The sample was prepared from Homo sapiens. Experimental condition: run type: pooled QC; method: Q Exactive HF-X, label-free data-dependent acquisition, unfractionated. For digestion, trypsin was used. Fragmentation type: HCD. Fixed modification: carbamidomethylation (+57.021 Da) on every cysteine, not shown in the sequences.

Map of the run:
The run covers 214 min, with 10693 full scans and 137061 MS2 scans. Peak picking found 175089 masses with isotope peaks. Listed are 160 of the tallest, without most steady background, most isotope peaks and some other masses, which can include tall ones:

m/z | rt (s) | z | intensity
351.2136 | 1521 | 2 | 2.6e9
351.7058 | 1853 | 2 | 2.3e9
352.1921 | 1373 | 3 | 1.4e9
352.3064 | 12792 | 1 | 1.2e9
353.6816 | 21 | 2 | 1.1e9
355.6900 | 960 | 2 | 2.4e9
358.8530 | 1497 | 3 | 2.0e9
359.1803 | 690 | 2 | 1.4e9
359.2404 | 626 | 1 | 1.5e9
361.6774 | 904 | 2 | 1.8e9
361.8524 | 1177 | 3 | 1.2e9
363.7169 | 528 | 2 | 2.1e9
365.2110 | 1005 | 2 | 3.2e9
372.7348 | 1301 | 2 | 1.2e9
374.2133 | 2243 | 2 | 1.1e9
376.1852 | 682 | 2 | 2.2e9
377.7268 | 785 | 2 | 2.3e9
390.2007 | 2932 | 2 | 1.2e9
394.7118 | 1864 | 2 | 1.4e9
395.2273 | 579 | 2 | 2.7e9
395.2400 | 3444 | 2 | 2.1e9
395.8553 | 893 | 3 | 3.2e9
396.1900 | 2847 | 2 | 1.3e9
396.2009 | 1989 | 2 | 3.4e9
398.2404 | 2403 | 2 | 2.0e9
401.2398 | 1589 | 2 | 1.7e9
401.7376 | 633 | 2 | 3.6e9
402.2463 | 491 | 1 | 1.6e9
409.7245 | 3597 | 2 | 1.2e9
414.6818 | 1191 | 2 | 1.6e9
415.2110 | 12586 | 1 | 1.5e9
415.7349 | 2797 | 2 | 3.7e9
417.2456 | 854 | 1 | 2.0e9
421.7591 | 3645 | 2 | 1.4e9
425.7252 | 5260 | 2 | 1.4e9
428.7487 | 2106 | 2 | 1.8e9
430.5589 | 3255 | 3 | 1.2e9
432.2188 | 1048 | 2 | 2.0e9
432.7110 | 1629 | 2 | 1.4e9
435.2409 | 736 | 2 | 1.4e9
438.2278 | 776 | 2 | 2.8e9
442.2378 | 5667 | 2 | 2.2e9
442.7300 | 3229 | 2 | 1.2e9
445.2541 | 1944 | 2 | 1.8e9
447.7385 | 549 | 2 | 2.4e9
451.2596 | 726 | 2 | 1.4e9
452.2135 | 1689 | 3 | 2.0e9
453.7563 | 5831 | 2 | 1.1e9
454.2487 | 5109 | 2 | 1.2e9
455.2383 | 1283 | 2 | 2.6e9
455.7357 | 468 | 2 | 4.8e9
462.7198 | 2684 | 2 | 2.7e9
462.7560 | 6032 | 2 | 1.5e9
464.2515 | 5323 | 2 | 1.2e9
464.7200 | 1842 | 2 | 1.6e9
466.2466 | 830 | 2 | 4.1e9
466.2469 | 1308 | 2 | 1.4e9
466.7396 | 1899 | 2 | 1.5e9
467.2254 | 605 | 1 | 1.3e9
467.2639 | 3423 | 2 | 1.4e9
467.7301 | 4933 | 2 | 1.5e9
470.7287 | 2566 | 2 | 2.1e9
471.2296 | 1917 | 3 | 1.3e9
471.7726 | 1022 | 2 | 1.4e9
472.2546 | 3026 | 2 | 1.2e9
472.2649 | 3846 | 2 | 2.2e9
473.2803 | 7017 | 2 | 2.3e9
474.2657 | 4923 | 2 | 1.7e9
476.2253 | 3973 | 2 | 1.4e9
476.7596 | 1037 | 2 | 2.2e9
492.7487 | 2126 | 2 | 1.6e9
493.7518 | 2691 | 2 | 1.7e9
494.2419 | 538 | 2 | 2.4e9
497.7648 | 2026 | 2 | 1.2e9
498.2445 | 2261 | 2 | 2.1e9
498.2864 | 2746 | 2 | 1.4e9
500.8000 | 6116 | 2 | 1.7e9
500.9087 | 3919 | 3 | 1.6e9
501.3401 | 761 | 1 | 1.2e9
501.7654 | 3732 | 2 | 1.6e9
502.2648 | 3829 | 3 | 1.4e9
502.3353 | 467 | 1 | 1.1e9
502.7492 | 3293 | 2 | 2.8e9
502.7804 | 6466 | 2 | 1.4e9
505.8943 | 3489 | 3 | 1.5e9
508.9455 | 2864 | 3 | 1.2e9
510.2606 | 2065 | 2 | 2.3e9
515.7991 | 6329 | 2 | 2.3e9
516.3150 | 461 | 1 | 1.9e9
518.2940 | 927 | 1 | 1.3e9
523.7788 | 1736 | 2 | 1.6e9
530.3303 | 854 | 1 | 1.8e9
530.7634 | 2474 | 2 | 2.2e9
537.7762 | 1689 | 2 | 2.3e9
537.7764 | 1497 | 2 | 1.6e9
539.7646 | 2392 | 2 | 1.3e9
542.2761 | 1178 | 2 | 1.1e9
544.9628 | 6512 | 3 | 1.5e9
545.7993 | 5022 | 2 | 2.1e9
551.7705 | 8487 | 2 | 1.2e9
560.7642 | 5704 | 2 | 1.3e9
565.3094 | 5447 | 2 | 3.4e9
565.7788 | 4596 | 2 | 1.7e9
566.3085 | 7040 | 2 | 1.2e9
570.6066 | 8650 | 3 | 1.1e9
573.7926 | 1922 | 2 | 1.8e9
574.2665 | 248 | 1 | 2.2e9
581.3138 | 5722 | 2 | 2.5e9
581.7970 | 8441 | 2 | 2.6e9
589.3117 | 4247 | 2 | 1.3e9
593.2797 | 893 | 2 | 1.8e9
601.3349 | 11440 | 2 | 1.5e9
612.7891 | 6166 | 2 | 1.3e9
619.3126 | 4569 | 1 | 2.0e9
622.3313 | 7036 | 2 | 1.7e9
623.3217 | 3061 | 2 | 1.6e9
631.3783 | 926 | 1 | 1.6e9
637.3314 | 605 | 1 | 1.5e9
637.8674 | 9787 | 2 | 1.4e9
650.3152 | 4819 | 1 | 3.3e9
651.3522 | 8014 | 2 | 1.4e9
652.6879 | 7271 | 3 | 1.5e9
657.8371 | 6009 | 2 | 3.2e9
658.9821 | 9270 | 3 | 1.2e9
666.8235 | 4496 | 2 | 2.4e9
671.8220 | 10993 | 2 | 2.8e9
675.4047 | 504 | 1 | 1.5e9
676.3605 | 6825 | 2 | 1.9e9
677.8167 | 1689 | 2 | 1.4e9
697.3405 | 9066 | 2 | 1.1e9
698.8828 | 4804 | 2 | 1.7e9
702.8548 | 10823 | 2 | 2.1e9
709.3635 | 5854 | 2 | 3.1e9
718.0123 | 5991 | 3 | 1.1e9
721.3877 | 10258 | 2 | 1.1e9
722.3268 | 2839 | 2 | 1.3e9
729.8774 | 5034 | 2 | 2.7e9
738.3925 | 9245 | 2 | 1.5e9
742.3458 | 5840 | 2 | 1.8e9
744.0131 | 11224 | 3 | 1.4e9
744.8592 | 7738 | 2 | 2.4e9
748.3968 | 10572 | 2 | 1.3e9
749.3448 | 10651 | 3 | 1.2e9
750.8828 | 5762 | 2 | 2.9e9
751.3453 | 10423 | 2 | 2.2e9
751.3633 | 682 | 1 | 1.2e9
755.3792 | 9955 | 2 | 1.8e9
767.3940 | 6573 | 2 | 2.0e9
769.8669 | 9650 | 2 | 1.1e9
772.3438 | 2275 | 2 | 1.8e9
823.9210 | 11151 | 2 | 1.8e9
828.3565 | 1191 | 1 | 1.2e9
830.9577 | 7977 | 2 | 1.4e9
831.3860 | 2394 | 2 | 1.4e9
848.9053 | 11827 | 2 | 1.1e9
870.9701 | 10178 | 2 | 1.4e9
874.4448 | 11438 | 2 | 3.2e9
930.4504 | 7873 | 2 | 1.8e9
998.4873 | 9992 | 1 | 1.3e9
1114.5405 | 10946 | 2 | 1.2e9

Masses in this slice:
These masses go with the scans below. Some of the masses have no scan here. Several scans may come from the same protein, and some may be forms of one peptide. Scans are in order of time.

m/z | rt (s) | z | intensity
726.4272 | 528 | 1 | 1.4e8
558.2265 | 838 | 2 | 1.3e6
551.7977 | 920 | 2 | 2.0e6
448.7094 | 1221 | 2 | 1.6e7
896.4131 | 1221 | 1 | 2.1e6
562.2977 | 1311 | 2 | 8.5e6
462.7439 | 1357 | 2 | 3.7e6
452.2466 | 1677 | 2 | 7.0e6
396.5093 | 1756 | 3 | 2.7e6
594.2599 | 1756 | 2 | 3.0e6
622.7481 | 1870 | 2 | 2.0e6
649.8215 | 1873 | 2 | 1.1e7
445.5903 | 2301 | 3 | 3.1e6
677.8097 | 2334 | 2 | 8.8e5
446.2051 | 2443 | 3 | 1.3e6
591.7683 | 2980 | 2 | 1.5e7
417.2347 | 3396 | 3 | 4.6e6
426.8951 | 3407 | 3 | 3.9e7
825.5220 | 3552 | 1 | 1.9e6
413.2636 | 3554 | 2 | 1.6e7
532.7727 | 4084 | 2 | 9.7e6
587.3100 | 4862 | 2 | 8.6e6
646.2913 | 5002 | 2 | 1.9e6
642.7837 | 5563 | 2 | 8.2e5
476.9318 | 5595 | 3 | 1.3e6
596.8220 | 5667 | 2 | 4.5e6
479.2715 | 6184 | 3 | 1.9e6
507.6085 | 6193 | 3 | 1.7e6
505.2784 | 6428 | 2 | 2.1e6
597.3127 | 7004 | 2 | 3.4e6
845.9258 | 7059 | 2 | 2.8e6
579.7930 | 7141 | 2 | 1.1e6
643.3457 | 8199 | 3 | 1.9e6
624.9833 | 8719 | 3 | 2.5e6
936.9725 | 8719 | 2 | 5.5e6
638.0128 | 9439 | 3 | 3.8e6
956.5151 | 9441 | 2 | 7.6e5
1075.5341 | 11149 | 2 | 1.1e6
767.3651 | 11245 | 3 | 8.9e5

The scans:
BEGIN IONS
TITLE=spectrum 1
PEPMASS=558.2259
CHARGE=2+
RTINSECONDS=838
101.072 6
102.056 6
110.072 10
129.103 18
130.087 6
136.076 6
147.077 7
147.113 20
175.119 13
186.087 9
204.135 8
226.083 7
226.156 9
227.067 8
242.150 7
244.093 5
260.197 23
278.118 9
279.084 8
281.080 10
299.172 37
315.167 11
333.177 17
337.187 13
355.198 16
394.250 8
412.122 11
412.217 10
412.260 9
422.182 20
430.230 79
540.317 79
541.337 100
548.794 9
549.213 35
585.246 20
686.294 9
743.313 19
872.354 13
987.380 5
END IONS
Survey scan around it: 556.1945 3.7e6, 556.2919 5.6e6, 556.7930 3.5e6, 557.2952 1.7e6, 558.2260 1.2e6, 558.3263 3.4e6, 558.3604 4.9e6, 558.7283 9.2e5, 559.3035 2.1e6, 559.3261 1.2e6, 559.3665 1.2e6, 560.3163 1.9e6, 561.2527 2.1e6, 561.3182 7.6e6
Peaks accounted for:
- y1 +R, 175.119
- y3 +SC, 422.182
- y4 +Y, 585.246
- y5 +T, 686.294
- y6 +G, 743.313
- y7 +E, 872.354
- y8 +D, 987.380
- b2 +QD, 244.093
- b2-H2O, 226.083
- b2-NH3, 227.067
- a1, 101.072
- imm E, 102.056
- imm Y, 136.076
Rank 1: QDEGTYSCR
Confidence in the match: high
From: Obscurin (OBSCN, Q5VST9)

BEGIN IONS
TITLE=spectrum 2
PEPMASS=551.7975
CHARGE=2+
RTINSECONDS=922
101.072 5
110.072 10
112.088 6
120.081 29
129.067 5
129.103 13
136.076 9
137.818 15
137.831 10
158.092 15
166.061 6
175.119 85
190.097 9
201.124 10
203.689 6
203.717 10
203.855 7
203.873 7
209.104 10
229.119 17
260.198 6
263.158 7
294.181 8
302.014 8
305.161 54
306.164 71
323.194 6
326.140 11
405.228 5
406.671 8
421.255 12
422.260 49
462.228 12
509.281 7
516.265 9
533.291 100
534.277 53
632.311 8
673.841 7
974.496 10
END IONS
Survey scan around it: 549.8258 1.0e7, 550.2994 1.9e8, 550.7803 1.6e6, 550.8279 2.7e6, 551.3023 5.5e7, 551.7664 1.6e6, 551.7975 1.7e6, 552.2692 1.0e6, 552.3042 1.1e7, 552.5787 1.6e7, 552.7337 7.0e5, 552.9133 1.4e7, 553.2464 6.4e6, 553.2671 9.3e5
Peaks accounted for:
- y1 +R, 175.119
- y4 +TEG, 462.228
- y9, 974.496
- y1-NH3, 158.092
- imm Q, 101.072
- imm R-NH3, 112.088
Rank 1: KDGQLVTEGR
Confidence in the match: fairly high
From: Obscurin (OBSCN, Q5VST9)

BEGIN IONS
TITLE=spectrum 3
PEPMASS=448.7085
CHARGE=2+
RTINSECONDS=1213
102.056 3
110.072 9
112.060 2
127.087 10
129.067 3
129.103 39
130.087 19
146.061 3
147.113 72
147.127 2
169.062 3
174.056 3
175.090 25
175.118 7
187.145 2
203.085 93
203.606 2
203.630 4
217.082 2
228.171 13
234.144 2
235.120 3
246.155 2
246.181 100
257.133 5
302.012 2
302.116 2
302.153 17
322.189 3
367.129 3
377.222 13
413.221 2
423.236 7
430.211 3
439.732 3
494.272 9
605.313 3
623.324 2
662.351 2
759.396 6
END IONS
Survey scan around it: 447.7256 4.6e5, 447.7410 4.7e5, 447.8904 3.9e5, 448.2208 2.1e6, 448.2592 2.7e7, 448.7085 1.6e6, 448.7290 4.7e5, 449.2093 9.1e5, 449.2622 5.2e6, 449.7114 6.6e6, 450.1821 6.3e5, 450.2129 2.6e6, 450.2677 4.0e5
Peaks accounted for:
- y1 +R, 175.118
- y2 +F, 322.189
- y3 +T, 423.236
- y4 +A, 494.272
- y5 +E, 623.324
- y5-H2O, 605.313
- b2-H2O, 169.062
- a1, 102.056
Rank 1: EGSEATFR
Confidence in the match: fairly high
From: Obscurin (OBSCN, Q5VST9)

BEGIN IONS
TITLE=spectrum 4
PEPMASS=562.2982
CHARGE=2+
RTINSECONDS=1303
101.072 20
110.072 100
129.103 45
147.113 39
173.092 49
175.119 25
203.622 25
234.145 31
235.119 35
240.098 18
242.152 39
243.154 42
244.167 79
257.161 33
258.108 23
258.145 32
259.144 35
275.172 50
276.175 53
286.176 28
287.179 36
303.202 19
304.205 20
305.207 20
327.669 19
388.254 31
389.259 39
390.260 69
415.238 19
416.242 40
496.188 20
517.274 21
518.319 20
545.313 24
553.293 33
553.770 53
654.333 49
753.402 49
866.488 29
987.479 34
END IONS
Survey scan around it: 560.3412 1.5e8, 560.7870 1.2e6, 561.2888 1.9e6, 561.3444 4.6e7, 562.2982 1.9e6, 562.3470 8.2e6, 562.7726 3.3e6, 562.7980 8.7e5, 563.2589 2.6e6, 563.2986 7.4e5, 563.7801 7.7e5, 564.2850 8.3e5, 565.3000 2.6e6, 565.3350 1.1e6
Peaks accounted for:
- y1 +R, 175.119
- y4 +NEV, 517.274
- y4^2+, 259.144
- y5 +H, 654.333
- y5^2+, 327.669
- y6 +V, 753.402
- y7 +L, 866.488
- b2 +EQ, 258.108
- y2-NH3, 257.161
- b2-H2O, 240.098
- parent-H2O^2+, 553.293
- imm Q, 101.072
- imm H, 110.072
Rank 1: EQLVHNEVR
Confidence in the match: high
From: Obscurin (OBSCN, Q5VST9)

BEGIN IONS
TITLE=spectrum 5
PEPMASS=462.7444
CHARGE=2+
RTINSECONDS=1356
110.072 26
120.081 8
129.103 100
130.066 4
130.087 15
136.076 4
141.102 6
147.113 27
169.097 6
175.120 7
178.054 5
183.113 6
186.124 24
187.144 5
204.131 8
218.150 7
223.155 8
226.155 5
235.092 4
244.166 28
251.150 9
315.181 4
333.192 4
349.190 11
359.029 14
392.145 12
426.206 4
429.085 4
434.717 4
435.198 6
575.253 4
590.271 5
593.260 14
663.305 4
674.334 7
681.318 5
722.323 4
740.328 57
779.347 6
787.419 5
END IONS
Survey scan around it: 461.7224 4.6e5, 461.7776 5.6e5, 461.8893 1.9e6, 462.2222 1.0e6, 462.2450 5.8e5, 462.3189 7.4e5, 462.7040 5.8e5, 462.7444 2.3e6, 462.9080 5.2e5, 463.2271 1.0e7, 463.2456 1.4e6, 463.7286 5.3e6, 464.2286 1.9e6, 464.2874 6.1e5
Peaks accounted for:
- y1 +K, 147.113
- y2 +P, 244.166
- y6, 674.334
- y7 +L, 787.419
- b2 +HL, 251.150
- b6, 681.318
- y1-H2O, 129.103
- y1-NH3, 130.087
- y2-H2O, 226.155
- b6-H2O, 663.305
- a2, 223.155
- imm H, 110.072
Rank 1: HLDVSEPK
Confidence in the match: high
From: Obscurin (OBSCN, Q5VST9)

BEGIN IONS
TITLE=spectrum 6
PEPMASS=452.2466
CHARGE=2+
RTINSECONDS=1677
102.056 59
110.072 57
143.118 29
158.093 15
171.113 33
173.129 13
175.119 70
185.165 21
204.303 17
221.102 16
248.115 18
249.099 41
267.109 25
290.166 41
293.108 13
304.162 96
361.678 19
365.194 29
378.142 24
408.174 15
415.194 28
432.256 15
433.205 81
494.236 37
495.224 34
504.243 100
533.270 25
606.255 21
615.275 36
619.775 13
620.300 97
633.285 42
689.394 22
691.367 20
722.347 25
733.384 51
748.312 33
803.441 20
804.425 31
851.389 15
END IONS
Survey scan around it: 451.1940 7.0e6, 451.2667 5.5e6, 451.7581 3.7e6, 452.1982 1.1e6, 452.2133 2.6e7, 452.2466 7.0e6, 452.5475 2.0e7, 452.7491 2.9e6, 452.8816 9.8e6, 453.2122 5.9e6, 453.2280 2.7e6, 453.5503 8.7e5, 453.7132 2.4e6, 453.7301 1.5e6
Peaks accounted for:
- y1 +R, 175.119
- y5, 533.270
- y6 +S, 620.300
- y7 +I, 733.384
- y8 +A, 804.425
- b2 +VA, 171.113
- y1-NH3, 158.093
- a2, 143.118
- imm E, 102.056
Rank 1: VAISAEGTR
Confidence in the match: fairly high
From: Obscurin (OBSCN, Q5VST9)
Apparently also in the isolation window: VQHELDEAEER (3+), giving y2 304.162, b3 365.194, y3 433.205, b4 494.236, y4 504.243, y5 633.285, b6 722.347, y6 748.312, b7 851.389

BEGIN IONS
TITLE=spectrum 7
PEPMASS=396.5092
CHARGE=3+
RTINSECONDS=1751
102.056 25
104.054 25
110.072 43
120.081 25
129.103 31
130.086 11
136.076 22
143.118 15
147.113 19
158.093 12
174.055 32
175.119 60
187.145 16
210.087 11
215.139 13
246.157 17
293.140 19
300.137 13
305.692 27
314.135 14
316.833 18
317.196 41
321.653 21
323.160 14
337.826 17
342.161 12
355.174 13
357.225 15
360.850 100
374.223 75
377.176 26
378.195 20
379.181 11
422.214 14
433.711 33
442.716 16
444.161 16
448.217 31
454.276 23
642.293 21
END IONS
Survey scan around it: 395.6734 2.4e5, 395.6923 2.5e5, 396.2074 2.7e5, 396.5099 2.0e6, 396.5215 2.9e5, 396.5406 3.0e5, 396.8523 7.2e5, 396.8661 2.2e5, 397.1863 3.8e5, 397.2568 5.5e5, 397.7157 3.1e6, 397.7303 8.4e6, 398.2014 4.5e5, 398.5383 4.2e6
Peaks accounted for:
- y1 +R, 175.119
- y4 +SGE, 448.217
- y5^2+ +H, 293.140
- y6 +G, 642.293
- y6^2+, 321.653
- y7^2+ +L, 378.195
- y8^2+ +E, 442.716
- y1-NH3, 158.093
- y8-H2O^2+, 433.711
- imm E, 102.056
- imm M, 104.054
- imm H, 110.072
Rank 1: DGMELGHSGER
Confidence in the match: high
From: Obscurin (OBSCN, Q5VST9)

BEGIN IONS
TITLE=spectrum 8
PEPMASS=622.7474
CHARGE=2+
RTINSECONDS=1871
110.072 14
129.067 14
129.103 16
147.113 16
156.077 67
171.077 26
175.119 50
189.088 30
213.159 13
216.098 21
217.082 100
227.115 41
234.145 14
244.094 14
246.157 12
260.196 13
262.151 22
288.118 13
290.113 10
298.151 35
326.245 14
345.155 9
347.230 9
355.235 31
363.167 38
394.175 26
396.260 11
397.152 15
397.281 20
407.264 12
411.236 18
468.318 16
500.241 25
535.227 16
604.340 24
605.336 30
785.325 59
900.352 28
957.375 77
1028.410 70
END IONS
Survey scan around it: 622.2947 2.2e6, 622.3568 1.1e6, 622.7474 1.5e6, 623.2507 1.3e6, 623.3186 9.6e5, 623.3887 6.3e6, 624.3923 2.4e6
Peaks accounted for:
- y1 +R, 175.119
- y2 +A, 246.157
- y4 +CE, 535.227
- y6 +YS, 785.325
- y7 +D, 900.352
- y8 +G, 957.375
- y9 +A, 1028.410
- b2 +TD, 217.082
- b3 +A, 288.118
- a2, 189.088
- int. AG, 129.067
- int. DAG, 244.094
Rank 1: TDAGDYSCEAR
Confidence in the match: high
From: Obscurin (OBSCN, Q5VST9)

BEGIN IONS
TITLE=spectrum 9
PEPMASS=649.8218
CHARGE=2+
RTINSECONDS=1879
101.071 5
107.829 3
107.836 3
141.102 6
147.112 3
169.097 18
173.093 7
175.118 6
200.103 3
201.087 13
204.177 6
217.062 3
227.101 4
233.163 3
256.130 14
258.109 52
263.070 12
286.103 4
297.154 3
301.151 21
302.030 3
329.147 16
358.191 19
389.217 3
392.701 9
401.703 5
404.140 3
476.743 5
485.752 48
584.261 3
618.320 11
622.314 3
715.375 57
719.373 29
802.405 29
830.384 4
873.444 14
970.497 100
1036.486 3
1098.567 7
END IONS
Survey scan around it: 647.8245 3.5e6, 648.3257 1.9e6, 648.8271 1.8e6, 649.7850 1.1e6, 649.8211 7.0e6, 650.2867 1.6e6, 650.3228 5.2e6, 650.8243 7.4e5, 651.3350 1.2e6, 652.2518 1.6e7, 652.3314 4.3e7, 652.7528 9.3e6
Peaks accounted for:
- y1 +R, 175.118
- y6, 618.320
- y7 +P, 715.375
- y7^2+, 358.191
- y8 +S, 802.405
- y8^2+, 401.703
- y9 +A, 873.444
- y10 +P, 970.497
- y10^2+, 485.752
- b2 +AE, 201.087
- b3 +G, 258.109
- b4 +A, 329.147
- y8-H2O^2+, 392.701
- y10-H2O^2+, 476.743
- a2, 173.093
- a4, 301.151
- int. AP-CO, 141.102
- int. AP, 169.097
- int. PAS, 256.130
- int. GAPA, 297.154
Rank 1: AEGAPASPPSTGTR
Confidence in the match: high
From: Obscurin (OBSCN, Q5VST9)

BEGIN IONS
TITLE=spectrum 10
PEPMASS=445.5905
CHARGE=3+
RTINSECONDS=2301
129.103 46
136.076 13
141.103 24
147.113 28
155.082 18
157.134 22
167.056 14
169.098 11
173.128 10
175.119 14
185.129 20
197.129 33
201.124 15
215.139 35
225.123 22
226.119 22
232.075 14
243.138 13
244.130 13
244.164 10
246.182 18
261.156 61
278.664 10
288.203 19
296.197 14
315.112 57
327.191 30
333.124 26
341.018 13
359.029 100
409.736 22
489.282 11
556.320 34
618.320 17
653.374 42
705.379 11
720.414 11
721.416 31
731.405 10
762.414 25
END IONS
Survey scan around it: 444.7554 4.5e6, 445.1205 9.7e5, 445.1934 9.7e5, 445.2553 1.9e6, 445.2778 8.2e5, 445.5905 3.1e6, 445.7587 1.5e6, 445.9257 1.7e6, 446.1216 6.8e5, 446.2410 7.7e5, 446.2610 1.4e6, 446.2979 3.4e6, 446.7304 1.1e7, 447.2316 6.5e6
Peaks accounted for:
- y1 +R, 175.119
- y6, 556.320
- y6^2+, 278.664
- y7 +P, 653.374
- y7^2+, 327.191
- b2 +PG, 155.082
- b8-NH3, 762.414
Rank 1: PGLTANKPPAAAAR
Confidence in the match: medium
From: Obscurin (OBSCN, Q5VST9), if the peptide is right

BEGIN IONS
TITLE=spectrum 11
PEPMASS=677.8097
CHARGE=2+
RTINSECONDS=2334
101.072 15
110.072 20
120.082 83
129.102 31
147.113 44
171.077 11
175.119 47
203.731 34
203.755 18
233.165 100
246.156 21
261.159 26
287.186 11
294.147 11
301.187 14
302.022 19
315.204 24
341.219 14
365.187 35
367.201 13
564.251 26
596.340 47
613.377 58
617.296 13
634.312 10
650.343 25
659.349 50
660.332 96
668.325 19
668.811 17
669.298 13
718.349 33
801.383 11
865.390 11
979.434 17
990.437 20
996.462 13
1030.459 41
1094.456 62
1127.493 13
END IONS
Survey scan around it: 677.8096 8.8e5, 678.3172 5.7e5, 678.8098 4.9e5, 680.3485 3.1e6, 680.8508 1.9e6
Peaks accounted for:
- y1 +R, 175.119
- y2 +A, 246.156
- y5 +NQE, 617.296
- y6 +T, 718.349
- y7 +M[+15.9949], 865.390
- y8 +N, 979.434
- y9 +D, 1094.456
- b2 +FI, 261.159
- y7-CH4SO, 801.383
- y9-CH4SO, 1030.459
- a2, 233.165
- parent-H2O^2+, 668.811
- parent-NH3^2+, 669.298
- imm Q, 101.072
- imm F, 120.082
Rank 1: FIDNM[+15.9949]TNQEAR
Confidence in the match: high
From: a variant or close relative of Obscurin (OBSCN, Q5VST9)

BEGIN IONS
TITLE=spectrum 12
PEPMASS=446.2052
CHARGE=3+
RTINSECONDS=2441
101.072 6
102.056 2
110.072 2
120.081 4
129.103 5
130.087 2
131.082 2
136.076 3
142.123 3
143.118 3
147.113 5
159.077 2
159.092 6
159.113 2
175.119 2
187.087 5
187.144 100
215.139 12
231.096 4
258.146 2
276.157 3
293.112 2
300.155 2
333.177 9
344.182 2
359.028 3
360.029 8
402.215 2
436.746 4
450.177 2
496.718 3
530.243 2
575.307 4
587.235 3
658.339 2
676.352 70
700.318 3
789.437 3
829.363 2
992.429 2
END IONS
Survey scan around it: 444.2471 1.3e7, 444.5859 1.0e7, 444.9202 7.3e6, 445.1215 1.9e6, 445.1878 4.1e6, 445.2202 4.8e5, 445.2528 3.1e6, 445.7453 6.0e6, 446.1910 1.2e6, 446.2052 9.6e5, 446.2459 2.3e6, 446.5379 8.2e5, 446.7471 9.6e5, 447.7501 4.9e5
Peaks accounted for:
- y1 +R, 175.119
- y3 +CD, 450.177
- y4 +H, 587.235
- y5 +I, 700.318
- y6 +E, 829.363
- y7 +Y, 992.429
- y7^2+, 496.718
- b2 +AS, 159.077
- a2, 131.082
- imm E, 102.056
- imm H, 110.072
- imm Y, 136.076
Rank 1: ASSVYEIHCDR
Confidence in the match: fairly high
From: Obscurin (OBSCN, Q5VST9)

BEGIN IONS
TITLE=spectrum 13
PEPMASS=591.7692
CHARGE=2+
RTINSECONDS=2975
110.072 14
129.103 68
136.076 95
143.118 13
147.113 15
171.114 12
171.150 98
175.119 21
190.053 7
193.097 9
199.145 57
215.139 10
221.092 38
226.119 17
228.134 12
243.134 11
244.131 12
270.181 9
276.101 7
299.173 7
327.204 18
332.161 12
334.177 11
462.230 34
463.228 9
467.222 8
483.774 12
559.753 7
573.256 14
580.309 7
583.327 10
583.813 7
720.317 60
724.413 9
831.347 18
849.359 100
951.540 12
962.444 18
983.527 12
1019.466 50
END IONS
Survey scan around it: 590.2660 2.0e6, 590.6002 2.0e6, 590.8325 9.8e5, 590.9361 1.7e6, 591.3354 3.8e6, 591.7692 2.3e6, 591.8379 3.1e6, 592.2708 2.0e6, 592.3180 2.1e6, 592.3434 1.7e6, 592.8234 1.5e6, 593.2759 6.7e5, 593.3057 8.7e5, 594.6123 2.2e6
Peaks accounted for:
- y1 +R, 175.119
- y4 +GTE, 462.230
- y6 +EE, 720.317
- y7 +E, 849.359
- y8 +I, 962.444
- y9 +G, 1019.466
- b2 +YG, 221.092
- b3 +I, 334.177
- y7-H2O, 831.347
- a2, 193.097
- int. GI-CO, 143.118
- int. GI, 171.114
- int. IE-CO, 215.139
- int. IE, 243.134
- imm Y, 136.076
Rank 1: YGIEEEGTER
Confidence in the match: high
From: Obscurin (OBSCN, Q5VST9)

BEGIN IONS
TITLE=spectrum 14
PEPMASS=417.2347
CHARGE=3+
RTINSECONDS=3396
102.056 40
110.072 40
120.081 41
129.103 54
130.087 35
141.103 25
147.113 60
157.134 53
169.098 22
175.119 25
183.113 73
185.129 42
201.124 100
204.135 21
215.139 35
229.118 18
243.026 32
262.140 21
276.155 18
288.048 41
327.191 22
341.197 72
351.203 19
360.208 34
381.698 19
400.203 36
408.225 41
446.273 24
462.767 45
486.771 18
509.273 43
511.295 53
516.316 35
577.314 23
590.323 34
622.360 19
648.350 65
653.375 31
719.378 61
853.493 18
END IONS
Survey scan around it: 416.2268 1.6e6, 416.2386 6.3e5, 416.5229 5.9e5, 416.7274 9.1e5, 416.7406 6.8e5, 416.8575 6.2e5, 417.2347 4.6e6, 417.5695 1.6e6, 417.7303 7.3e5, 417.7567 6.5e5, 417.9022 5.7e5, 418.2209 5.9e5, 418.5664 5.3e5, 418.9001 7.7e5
Peaks accounted for:
- y1 +K, 147.113
- y5, 516.316
- y6 +H, 653.375
- y6^2+, 327.191
- y8 +SL, 853.493
- y9^2+ +A, 462.767
- y10^2+ +P, 511.295
- y10^3+, 341.197
- b2 +EV, 229.118
- y1-H2O, 129.103
- y1-NH3, 130.087
- a1, 102.056
- a2, 201.124
- imm H, 110.072
Rank 1: EVPASLHGAQLK
Confidence in the match: high
From: Obscurin (OBSCN, Q5VST9)

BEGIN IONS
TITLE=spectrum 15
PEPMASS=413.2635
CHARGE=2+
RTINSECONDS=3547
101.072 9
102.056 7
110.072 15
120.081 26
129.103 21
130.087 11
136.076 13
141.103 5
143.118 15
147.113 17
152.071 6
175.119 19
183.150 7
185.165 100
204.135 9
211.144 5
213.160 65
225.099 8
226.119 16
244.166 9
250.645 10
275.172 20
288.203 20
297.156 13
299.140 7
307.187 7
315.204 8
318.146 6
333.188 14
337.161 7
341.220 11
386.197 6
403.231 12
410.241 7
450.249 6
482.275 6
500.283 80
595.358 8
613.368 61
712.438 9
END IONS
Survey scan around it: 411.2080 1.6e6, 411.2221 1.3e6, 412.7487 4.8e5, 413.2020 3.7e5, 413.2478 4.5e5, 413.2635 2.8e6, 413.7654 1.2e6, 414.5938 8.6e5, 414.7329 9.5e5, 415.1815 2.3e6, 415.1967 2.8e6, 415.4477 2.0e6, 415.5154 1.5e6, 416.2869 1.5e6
Peaks accounted for:
- y1 +K, 147.113
- y2 +G, 204.135
- y3 +A, 275.172
- y4 +Q, 403.231
- y5 +P, 500.283
- y5^2+, 250.645
- y6 +L, 613.368
- y6^2+, 307.187
- y7 +V, 712.438
- b2 +LV, 213.160
- y1-H2O, 129.103
- y1-NH3, 130.087
- a2, 185.165
- int. LP-CO, 183.150
- int. LP, 211.144
- int. PQ, 226.119
- int. PQA, 297.156
- int. LPQA, 410.241
- imm Q, 101.072
Rank 1: LVLPQAGK
Confidence in the match: high
From: Obscurin (OBSCN, Q5VST9)

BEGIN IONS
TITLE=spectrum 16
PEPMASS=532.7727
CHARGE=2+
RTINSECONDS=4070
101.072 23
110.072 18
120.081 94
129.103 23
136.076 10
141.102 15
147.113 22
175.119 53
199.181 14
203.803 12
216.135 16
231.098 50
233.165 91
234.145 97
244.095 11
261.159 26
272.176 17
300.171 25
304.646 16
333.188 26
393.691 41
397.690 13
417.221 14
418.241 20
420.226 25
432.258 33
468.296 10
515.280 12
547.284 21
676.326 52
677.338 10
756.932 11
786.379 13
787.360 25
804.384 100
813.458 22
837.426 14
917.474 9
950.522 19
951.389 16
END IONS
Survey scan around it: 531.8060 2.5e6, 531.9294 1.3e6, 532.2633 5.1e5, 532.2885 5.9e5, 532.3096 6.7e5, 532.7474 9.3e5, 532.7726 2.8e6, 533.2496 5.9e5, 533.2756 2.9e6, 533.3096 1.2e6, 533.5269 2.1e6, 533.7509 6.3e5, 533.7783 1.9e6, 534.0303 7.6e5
Peaks accounted for:
- y1 +R, 175.119
- y3 +GT, 333.188
- y4 +V, 432.258
- y5 +D, 547.284
- y6 +E, 676.326
- y7 +Q, 804.384
- y8 +L, 917.474
- b2 +FL, 261.159
- y7-H2O, 786.379
- y7-NH3, 787.360
- y7-H2O^2+, 393.691
- a2, 233.165
- imm Q, 101.072
- imm F, 120.081
Rank 1: FLQEDVGTR
Confidence in the match: high
From: Obscurin (OBSCN, Q5VST9)

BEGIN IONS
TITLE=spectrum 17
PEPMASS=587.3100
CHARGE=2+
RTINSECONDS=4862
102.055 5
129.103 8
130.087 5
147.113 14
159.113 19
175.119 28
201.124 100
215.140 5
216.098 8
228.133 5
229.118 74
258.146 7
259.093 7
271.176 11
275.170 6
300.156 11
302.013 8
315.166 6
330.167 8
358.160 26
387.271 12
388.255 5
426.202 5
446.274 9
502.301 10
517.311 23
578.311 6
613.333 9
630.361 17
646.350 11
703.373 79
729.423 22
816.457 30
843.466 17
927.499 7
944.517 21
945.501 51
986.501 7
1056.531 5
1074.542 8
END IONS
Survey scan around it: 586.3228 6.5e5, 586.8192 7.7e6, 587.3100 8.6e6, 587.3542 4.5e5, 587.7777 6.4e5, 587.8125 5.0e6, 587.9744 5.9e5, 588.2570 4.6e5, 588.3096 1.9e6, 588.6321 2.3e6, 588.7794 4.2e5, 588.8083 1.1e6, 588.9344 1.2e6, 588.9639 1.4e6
Peaks accounted for:
- y1 +R, 175.119
- y4 +SAL, 446.274
- y5 +A, 517.311
- y6 +E, 646.350
- y7 +G, 703.373
- y8 +L, 816.457
- y9 +E, 945.501
- y10 +E, 1074.542
- b2 +VE, 229.118
- b3 +E, 358.160
- y2-NH3, 271.176
- y6-NH3^2+, 315.166
- y9-H2O, 927.499
- y10-H2O, 1056.531
- a2, 201.124
- a3, 330.167
- parent-H2O^2+, 578.311
- int. EE, 259.093
- int. ELG, 300.156
- imm E, 102.055
Rank 1: VEELGEASALR
Confidence in the match: high
From: Obscurin (OBSCN, Q5VST9)

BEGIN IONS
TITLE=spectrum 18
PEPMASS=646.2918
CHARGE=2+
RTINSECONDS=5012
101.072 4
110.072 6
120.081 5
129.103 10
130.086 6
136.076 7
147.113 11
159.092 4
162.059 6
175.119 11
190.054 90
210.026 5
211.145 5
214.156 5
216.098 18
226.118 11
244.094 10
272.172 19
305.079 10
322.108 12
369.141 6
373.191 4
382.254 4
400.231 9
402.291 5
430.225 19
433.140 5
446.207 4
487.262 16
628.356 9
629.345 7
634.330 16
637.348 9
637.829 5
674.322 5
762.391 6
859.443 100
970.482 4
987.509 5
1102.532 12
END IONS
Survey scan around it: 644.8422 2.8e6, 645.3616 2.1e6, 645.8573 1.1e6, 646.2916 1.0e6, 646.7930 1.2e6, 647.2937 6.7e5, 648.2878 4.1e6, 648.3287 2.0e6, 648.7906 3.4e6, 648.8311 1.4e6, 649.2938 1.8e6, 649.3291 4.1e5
Peaks accounted for:
- y1 +R, 175.119
- y2 +P, 272.172
- y4 +GA, 400.231
- y5 +S, 487.262
- y6 +F, 634.330
- y7 +Q, 762.391
- y8 +P, 859.443
- y8^2+, 430.225
- y9 +Q, 987.509
- y10 +D, 1102.532
- b1 +[+42.0106]-M[+15.9949], 190.054
- b2 +D, 305.079
- b3 +Q, 433.140
- y7-NH3^2+, 373.191
- y9-NH3, 970.482
- b3-CH4SO, 369.141
- a1, 162.059
- int. SGA, 216.098
- int. QP, 226.118
- int. DQ, 244.094
- imm Q, 101.072
- imm F, 120.081
Rank 1: [+42.0106]-M[+15.9949]DQPQFSGAPR
Confidence in the match: high
From: Obscurin (OBSCN, Q5VST9)

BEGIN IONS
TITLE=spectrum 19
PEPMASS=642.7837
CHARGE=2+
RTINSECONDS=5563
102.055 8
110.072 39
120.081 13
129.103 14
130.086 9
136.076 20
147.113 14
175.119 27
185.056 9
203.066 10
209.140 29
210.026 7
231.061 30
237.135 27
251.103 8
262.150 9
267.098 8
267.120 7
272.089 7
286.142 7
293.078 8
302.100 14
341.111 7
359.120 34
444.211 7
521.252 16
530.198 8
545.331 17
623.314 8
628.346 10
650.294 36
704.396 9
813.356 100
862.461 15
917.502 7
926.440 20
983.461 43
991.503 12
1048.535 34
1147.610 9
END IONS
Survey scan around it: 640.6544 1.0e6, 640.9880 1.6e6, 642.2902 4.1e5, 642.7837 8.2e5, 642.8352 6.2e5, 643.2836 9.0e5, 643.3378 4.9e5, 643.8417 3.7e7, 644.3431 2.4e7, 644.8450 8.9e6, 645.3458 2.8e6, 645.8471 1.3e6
Peaks accounted for:
- y1 +R, 175.119
- y2 +S, 262.150
- y4 +CV, 521.252
- y5 +E, 650.294
- y6 +Y, 813.356
- y7 +L, 926.440
- y8 +G, 983.461
- b2 +DD, 231.061
- b3 +A, 302.100
- b4 +G, 359.120
- b4-H2O, 341.111
- a2, 203.066
- imm E, 102.055
- imm Y, 136.076
Rank 1: DDAGLYECVSR
Confidence in the match: high
From: Obscurin (OBSCN, Q5VST9)

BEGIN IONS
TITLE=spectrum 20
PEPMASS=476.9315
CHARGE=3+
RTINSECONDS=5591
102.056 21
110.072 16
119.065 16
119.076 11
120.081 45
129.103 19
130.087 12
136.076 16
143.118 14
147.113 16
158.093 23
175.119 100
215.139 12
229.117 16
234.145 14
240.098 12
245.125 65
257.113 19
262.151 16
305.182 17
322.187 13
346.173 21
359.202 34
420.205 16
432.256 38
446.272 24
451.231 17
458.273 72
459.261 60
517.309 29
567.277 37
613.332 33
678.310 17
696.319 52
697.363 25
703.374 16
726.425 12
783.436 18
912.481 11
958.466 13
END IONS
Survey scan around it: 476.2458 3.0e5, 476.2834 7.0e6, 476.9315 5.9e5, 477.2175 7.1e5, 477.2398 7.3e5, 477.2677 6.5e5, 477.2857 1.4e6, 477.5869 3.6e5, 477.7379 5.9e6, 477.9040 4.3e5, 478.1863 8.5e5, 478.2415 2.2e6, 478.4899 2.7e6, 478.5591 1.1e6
Relative to scan 17, the neutral mass is about 255.17 Da heavier. Recurring here: scan 17's y1, y4, y5 and y7. Moved by the same mass: scan 17's b3 to 613.332 (b5 here).
Peaks accounted for:
- y1 +R, 175.119
- y4 +SAL, 446.272
- y5 +A, 517.309
- y7 +GE, 703.374
- b5, 613.332
- b7 +LG, 783.436
- b8 +E, 912.481
- y1-NH3, 158.093
- b2-NH3^2+, 120.081
- imm E, 102.056
Rank 1: VRVEELGEASALR
Confidence in the match: high
From: Obscurin (OBSCN, Q5VST9)

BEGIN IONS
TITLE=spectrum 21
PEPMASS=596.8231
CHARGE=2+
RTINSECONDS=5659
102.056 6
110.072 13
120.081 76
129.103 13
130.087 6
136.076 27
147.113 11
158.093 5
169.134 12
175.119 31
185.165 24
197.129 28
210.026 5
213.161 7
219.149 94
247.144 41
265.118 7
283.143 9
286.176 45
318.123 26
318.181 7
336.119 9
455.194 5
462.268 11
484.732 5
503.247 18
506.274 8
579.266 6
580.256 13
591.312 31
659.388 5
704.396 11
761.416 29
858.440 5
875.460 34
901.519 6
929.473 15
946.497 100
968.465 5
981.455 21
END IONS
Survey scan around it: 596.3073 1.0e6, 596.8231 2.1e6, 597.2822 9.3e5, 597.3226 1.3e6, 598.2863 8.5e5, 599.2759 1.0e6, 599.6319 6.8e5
Peaks accounted for:
- y1 +R, 175.119
- y4 +SSI, 462.268
- y5 +E, 591.312
- y6 +I, 704.396
- y7 +G, 761.416
- y8 +N, 875.460
- y9 +A, 946.497
- b2 +FV, 247.144
- b3 +A, 318.181
- y1-NH3, 158.093
- y8-NH3, 858.440
- y9-NH3, 929.473
- a2, 219.149
- imm E, 102.056
- imm F, 120.081
Rank 1: FVANGIESSIR
Confidence in the match: high
From: Obscurin (OBSCN, Q5VST9)

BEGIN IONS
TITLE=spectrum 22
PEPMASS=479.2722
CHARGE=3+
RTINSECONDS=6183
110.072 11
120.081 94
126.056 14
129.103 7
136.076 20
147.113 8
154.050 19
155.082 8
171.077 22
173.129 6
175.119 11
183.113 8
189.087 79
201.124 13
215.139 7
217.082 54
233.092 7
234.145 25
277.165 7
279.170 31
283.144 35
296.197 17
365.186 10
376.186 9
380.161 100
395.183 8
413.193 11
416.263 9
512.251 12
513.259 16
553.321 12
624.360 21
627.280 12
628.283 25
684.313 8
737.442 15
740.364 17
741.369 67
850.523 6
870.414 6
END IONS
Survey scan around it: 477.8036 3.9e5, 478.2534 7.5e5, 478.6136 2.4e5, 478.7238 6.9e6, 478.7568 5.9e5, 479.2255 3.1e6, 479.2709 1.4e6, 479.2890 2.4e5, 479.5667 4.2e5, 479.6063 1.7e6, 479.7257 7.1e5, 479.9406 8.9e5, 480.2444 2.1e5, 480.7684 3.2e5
Peaks accounted for:
- y1 +R, 175.119
- y3 +LQ, 416.263
- y4 +H, 553.321
- y4^2+, 277.165
- y5 +A, 624.360
- y6 +L, 737.442
- y7 +L, 850.523
- b2 +PG, 155.082
- imm H, 110.072
Rank 1: PGTSTAALLAHLQR
Confidence in the match: fairly high
From: Obscurin (OBSCN, Q5VST9)

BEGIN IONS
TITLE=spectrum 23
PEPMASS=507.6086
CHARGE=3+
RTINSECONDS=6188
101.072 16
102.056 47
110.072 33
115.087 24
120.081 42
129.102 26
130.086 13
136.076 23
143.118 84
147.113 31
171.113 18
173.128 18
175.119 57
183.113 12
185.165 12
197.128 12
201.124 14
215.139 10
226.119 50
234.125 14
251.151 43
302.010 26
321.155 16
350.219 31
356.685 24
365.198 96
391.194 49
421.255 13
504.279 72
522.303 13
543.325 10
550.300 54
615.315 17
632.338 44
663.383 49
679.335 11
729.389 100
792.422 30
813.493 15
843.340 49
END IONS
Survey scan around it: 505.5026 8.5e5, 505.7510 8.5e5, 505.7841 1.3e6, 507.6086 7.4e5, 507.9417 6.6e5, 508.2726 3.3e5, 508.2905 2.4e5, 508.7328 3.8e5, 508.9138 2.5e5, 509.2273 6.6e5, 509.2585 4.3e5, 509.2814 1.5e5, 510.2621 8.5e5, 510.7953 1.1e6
Peaks accounted for:
- y1 +R, 175.119
- y3 +SE, 391.194
- y4 +I, 504.279
- y5 +Q, 632.338
- y6 +P, 729.389
- y6^2+, 365.198
- b2 +LH, 251.151
- b3 +V, 350.219
- b4 +A, 421.255
- b5 +E, 550.300
- b6 +L, 663.383
- b7 +E, 792.422
- y5-NH3, 615.315
- y6-NH3^2+, 356.685
- a5, 522.303
- int. VA-CO, 143.118
- int. VA, 171.113
- int. IS-CO, 173.128
- int. IS-H2O, 183.113
- int. IS, 201.124
- int. PQ, 226.119
- imm Q, 101.072
- imm E, 102.056
- imm H, 110.072
Rank 1: LHVAELEPQISER
Confidence in the match: high
From: Obscurin (OBSCN, Q5VST9)

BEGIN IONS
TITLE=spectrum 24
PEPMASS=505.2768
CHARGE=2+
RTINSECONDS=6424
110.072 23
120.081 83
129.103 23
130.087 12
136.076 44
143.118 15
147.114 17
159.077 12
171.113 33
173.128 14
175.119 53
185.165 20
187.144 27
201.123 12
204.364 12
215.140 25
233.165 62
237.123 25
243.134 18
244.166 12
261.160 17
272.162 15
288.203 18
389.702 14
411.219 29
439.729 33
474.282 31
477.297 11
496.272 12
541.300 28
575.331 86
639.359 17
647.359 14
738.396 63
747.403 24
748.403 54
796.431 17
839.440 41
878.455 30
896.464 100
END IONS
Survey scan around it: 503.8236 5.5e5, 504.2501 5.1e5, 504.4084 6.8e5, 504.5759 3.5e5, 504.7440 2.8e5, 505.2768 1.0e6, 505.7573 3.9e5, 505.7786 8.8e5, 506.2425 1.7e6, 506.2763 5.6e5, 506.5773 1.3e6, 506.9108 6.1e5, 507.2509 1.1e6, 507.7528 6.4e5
Peaks accounted for:
- y1 +R, 175.119
- y2 +I, 288.203
- y3 +W, 474.282
- y4 +T, 575.331
- y5 +Y, 738.396
- y6 +T, 839.440
- y7 +G, 896.464
- b2 +LG, 171.113
- b3 +T, 272.162
- y6-H2O^2+, 411.219
- y7-H2O, 878.455
- y7-H2O^2+, 439.729
- a2, 143.118
- a3, 244.166
- parent-H2O^2+, 496.272
- int. GT, 159.077
- imm Y, 136.076
Rank 1: LGTYTWIR
Confidence in the match: high
From: Obscurin (OBSCN, Q5VST9)

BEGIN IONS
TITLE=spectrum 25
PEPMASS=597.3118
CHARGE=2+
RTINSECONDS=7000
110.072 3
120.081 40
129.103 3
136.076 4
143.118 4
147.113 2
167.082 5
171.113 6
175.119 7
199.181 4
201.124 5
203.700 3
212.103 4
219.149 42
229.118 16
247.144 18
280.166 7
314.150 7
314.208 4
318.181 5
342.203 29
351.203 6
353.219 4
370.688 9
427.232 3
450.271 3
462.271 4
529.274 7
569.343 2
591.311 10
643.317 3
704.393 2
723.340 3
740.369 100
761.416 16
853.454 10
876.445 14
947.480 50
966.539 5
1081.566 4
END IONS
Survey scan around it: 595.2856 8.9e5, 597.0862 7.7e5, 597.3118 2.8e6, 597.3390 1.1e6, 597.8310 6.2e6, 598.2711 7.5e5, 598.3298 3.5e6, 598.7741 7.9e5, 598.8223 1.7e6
Relative to scan 21, the neutral mass is about 0.98 Da heavier. The peaks in common include scan 21's b2, b3, y1, y4, y5, y6 and y7. Moved by the same mass: that scan's y8 to 876.445, y9 to 947.480.
Peaks accounted for:
- y1 +R, 175.119
- y4 +SSI, 462.271
- y5 +E, 591.311
- y6 +I, 704.393
- y7 +G, 761.416
- y8 +N[+0.9840], 876.445
- y9 +A, 947.480
- b2 +FV, 247.144
- b3 +A, 318.181
- a2, 219.149
- int. VA-CO, 143.118
- int. VA, 171.113
- int. SI, 201.124
- imm F, 120.081
Rank 1: FVAN[+0.9840]GIESSIR
Confidence in the match: high
From: Obscurin (OBSCN, Q5VST9)

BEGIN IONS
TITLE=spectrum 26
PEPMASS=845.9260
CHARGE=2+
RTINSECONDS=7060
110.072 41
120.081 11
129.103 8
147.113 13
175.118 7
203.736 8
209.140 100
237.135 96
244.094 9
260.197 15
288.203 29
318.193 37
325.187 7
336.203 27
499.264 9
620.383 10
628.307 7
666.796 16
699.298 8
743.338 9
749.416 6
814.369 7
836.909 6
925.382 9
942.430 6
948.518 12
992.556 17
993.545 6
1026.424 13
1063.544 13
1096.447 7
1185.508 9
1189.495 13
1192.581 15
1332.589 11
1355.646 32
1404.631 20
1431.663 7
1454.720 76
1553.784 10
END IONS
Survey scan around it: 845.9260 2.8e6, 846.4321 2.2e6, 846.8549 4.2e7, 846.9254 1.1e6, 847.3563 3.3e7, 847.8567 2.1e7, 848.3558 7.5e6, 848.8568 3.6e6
Peaks accounted for:
- y1 +K, 147.113
- y2 +L, 260.197
- y5 +NFV, 620.383
- y6 +E, 749.416
- y8 +AQ, 948.518
- y9 +D, 1063.544
- y10 +E, 1192.581
- y11 +Y, 1355.646
- y12 +V, 1454.720
- y13 +V, 1553.784
- b2 +HV, 237.135
- b3 +V, 336.203
- b4 +Y, 499.264
- b5 +E, 628.307
- b6 +D, 743.338
- b7 +A, 814.369
- b8 +Q, 942.430
- b10 +EN, 1185.508
- b11 +F, 1332.589
- b11^2+, 666.796
- b12 +V, 1431.663
- y1-H2O, 129.103
- b3-H2O, 318.193
- a2, 209.140
- parent-H2O^2+, 836.909
- int. EN, 244.094
- imm H, 110.072
- imm F, 120.081
Rank 1: HVVYEDAQENFVLK
Confidence in the match: high
From: Obscurin (OBSCN, Q5VST9)

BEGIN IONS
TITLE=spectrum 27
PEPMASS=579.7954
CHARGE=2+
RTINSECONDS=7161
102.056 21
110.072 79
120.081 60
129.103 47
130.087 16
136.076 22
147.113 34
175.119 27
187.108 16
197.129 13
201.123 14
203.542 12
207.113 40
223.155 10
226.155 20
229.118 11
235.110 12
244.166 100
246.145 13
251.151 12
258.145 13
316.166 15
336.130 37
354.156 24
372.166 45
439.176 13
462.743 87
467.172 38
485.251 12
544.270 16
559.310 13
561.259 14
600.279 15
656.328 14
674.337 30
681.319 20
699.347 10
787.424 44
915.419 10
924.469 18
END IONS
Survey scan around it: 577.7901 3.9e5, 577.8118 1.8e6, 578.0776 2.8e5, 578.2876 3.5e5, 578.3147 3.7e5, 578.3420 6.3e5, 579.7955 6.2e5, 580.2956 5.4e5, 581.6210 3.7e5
Relative to scan 5, this peptide measures about 234.10 Da heavier. The peaks in common include scan 5's y1, y2, y6 and y7. Moved by the same mass: that scan's b2 to 485.251 (b4 here), b6 to 915.419 (b8 here).
Peaks accounted for:
- y1 +K, 147.113
- y2 +P, 244.166
- y5 +VSE, 559.310
- y6 +D, 674.337
- y7 +L, 787.424
- y8^2+ +H, 462.743
- b2 +SF, 235.110
- b3 +H, 372.166
- b4 +L, 485.251
- b5 +D, 600.279
- b6 +V, 699.347
- b8 +SE, 915.419
- y1-H2O, 129.103
- y1-NH3, 130.087
- y2-H2O, 226.155
- y6-H2O, 656.328
- b3-H2O, 354.156
- a2, 207.113
- int. VS, 187.108
- int. LD-CO, 201.123
- int. HL-CO, 223.155
- int. LD, 229.118
- int. HL, 251.151
- imm E, 102.056
- imm H, 110.072
- imm F, 120.081
Rank 1: SFHLDVSEPK
Confidence in the match: high
From: Obscurin (OBSCN, Q5VST9)

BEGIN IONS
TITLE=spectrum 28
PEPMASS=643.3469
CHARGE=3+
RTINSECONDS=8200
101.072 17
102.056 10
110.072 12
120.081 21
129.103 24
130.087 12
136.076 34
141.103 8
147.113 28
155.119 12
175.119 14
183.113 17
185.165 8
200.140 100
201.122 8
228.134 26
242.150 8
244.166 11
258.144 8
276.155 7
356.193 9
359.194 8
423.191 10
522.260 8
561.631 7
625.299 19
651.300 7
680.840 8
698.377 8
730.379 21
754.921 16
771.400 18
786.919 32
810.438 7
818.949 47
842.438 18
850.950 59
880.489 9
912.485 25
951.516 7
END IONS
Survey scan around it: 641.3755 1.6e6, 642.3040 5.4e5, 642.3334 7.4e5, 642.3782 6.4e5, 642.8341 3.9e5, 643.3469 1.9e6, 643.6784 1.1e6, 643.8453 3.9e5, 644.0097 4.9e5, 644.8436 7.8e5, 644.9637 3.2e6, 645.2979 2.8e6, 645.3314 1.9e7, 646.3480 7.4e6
Peaks accounted for:
- y1 +K, 147.113
- y2 +E, 276.155
- y3 +M[+15.9949], 423.191
- y4 +V, 522.260
- y5 +E, 651.300
- y11^2+, 680.840
- y12^2+ +V, 730.379
- y13^2+ +I, 786.919
- y14^2+ +Q, 850.950
- b2 +NI, 228.134
- b3 +Q, 356.193
- y1-H2O, 129.103
- y1-NH3, 130.087
- y2-H2O, 258.144
- y3-CH4SO, 359.194
- y12-CH4SO^2+, 698.377
- y13-CH4SO^2+, 754.921
- y14-CH4SO^2+, 818.949
- y14-NH3^2+, 842.438
- a2, 200.140
- int. IQ, 242.150
- imm Q, 101.072
- imm E, 102.056
Rank 1: NIQIVRPLEDVEVM[+15.9949]EK
Confidence in the match: high
From: a variant or close relative of Obscurin (OBSCN, Q5VST9)

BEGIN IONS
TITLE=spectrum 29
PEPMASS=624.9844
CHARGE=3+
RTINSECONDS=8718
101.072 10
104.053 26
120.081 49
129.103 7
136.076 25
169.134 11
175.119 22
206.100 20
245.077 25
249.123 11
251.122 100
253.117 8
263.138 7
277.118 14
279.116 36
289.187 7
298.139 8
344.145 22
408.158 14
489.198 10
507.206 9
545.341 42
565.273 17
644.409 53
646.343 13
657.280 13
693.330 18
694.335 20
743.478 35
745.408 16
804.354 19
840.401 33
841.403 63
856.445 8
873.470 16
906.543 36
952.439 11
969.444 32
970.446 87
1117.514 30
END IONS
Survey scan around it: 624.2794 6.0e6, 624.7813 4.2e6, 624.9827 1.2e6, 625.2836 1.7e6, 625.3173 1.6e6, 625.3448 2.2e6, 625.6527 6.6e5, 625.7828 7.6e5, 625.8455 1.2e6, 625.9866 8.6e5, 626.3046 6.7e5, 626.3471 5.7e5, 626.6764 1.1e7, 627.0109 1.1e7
Peaks accounted for:
- y3 +AAK, 289.187
- y6 +EEV, 646.343
- y7 +V, 745.408
- y8 +Q, 873.470
- b7, 657.280
- b8 +F, 804.354
- y8-NH3, 856.445
- a2, 129.103
- imm Q, 101.072
- imm F, 120.081
Rank 1: VGAEGQDFPVQVEEVAAK
Confidence in the match: fairly high
From: Obscurin (OBSCN, Q5VST9)
Apparently also in the isolation window: EDVYVVGTVLR (2+), giving y1 175.119, b2 245.077, b3 344.145, b4 507.206, y5 545.341, y6 644.409, y7 743.478, y8 906.543

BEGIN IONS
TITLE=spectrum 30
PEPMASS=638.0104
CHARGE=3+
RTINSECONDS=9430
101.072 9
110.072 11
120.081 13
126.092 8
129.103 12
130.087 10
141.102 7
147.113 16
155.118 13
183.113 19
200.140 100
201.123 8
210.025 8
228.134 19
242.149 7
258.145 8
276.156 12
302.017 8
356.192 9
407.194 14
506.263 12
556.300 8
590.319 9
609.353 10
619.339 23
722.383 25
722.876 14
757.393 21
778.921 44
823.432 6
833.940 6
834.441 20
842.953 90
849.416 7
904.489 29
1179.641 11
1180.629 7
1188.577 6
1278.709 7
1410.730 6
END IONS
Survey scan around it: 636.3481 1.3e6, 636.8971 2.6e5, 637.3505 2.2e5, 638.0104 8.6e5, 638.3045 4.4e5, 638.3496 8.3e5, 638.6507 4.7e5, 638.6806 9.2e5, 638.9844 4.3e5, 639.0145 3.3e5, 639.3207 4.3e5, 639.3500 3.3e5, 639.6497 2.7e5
Compared with scan 28, this peptide measures about 16.01 Da lighter. The peaks in common include scan 28's b2, b3, y1 and y2. Shifted by that mass, divided by the ion's charge: that scan's y4 to 506.263, y12^2+ to 722.383, y13^2+ to 778.921, y14^2+ to 842.953.
Peaks accounted for:
- y1 +K, 147.113
- y2 +E, 276.156
- y3 +M, 407.194
- y4 +V, 506.263
- y7 +DVE, 849.416
- y10 +PLE, 1188.577
- y12^2+ +VR, 722.383
- y13^2+ +I, 778.921
- y14^2+ +Q, 842.953
- b2 +NI, 228.134
- b3 +Q, 356.192
- y1-H2O, 129.103
- y1-NH3, 130.087
- y2-H2O, 258.145
- y14-H2O^2+, 833.940
- y14-NH3^2+, 834.441
- a2, 200.140
- int. IQ, 242.149
- imm Q, 101.072
Rank 1: NIQIVRPLEDVEVMEK
Confidence in the match: high
From: a variant or close relative of Obscurin (OBSCN, Q5VST9)

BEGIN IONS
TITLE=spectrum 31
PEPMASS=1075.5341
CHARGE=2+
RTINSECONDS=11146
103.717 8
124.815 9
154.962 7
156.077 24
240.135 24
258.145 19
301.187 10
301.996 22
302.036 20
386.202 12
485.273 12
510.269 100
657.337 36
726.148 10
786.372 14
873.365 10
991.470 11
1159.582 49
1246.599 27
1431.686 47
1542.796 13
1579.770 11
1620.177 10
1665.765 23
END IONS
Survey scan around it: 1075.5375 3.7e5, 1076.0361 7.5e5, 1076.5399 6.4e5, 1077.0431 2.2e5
Peaks accounted for:
- y1 +H, 156.077
- y5, 510.269
- y6 +F, 657.337
- y7 +E, 786.372
- y10 +PYL, 1159.582
- y11 +S, 1246.599
- y13 +GQ, 1431.686
- y15 +SF, 1665.765
- b3 +VSA, 258.145
- b5 +LN, 485.273
- b10, 991.470
- b3-H2O, 240.135
- int. SALN, 386.202
Rank 1: VSALNSFGQSPYLEFPGTVH
Confidence in the match: fairly high
From: Obscurin (OBSCN, Q5VST9)

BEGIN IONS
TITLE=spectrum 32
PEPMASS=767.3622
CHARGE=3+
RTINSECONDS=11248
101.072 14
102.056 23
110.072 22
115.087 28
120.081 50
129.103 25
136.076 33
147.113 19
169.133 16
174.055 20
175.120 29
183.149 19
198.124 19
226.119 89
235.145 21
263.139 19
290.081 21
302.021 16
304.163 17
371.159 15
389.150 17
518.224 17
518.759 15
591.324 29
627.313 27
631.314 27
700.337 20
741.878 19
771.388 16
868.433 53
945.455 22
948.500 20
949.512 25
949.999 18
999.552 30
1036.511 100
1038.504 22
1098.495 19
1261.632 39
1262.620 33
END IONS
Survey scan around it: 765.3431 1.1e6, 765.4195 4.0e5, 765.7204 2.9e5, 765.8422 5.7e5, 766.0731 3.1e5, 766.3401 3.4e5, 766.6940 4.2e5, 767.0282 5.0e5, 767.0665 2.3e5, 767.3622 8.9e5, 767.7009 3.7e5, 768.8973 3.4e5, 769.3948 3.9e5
Peaks accounted for:
- y1 +K, 147.113
- y9, 1036.511
- y9^2+, 518.759
- y11 +PQ, 1261.632
- y11^2+, 631.314
- y1-H2O, 129.103
- b4-H2O, 371.159
- b5-H2O, 518.224
- a1, 102.056
- int. CEV, 389.150
- imm Q, 101.072
- imm F, 120.081
Rank 1: ESATFLCEVPQPSTEAAWFK selected as M+2
Confidence in the match: low
From: Obscurin (OBSCN, Q5VST9), if the peptide is right

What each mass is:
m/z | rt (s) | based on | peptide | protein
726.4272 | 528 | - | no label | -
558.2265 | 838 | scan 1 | QDEGTYSCR | OBSCN
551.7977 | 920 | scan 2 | KDGQLVTEGR | OBSCN
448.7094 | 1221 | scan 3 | EGSEATFR | OBSCN
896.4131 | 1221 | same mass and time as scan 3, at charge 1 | EGSEATFR | OBSCN
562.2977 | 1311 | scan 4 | EQLVHNEVR | OBSCN
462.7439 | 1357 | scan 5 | HLDVSEPK | OBSCN
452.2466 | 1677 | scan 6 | VAISAEGTR | OBSCN
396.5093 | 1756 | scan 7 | DGMELGHSGER | OBSCN
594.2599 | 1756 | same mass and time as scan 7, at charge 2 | DGMELGHSGER | OBSCN
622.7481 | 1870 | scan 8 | TDAGDYSCEAR | OBSCN
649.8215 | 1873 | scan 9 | AEGAPASPPSTGTR | OBSCN
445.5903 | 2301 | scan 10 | PGLTANKPPAAAAR (uncertain) | OBSCN, if the peptide is right
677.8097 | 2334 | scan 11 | FIDNM[+15.9949]TNQEAR | a variant or close relative of OBSCN
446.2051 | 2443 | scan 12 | ASSVYEIHCDR | OBSCN
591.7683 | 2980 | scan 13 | YGIEEEGTER | OBSCN
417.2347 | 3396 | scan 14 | EVPASLHGAQLK | OBSCN
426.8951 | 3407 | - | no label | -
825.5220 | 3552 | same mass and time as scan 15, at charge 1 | LVLPQAGK | OBSCN
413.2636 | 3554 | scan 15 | LVLPQAGK | OBSCN
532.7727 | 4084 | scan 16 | FLQEDVGTR | OBSCN
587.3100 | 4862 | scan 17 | VEELGEASALR | OBSCN
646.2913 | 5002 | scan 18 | [+42.0106]-M[+15.9949]DQPQFSGAPR | OBSCN
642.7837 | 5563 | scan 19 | DDAGLYECVSR | OBSCN
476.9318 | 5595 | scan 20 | VRVEELGEASALR | OBSCN
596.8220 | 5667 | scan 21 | FVANGIESSIR | OBSCN
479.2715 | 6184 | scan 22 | PGTSTAALLAHLQR | OBSCN
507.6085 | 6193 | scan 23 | LHVAELEPQISER | OBSCN
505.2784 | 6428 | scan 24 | LGTYTWIR | OBSCN
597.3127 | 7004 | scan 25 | FVAN[+0.9840]GIESSIR | OBSCN
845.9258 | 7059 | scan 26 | HVVYEDAQENFVLK | OBSCN
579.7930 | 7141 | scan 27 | SFHLDVSEPK | OBSCN
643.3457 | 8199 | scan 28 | NIQIVRPLEDVEVM[+15.9949]EK | a variant or close relative of OBSCN
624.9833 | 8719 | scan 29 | VGAEGQDFPVQVEEVAAK | OBSCN
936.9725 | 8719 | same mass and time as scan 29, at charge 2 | VGAEGQDFPVQVEEVAAK | OBSCN
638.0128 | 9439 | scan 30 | NIQIVRPLEDVEVMEK | a variant or close relative of OBSCN
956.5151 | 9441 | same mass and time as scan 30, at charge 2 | NIQIVRPLEDVEVMEK | a variant or close relative of OBSCN
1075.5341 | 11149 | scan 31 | VSALNSFGQSPYLEFPGTVH | OBSCN
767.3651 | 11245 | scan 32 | ESATFLCEVPQPSTEAAWFK selected as M+2 (uncertain) | OBSCN, if the peptide is right

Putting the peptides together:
- Scans 1, 2, 3, 4, 5, 6, 7, 8, 9, 11, 12, 13, 14, 15, 16, 17, 18, 19, 20, 21, 22, 23, 24, 25, 26, 27, 28, 29, 30 and 31: 28 peptides of Obscurin (OBSCN, Q5VST9) or of its close relatives. Scans 10 and 32 may belong here too.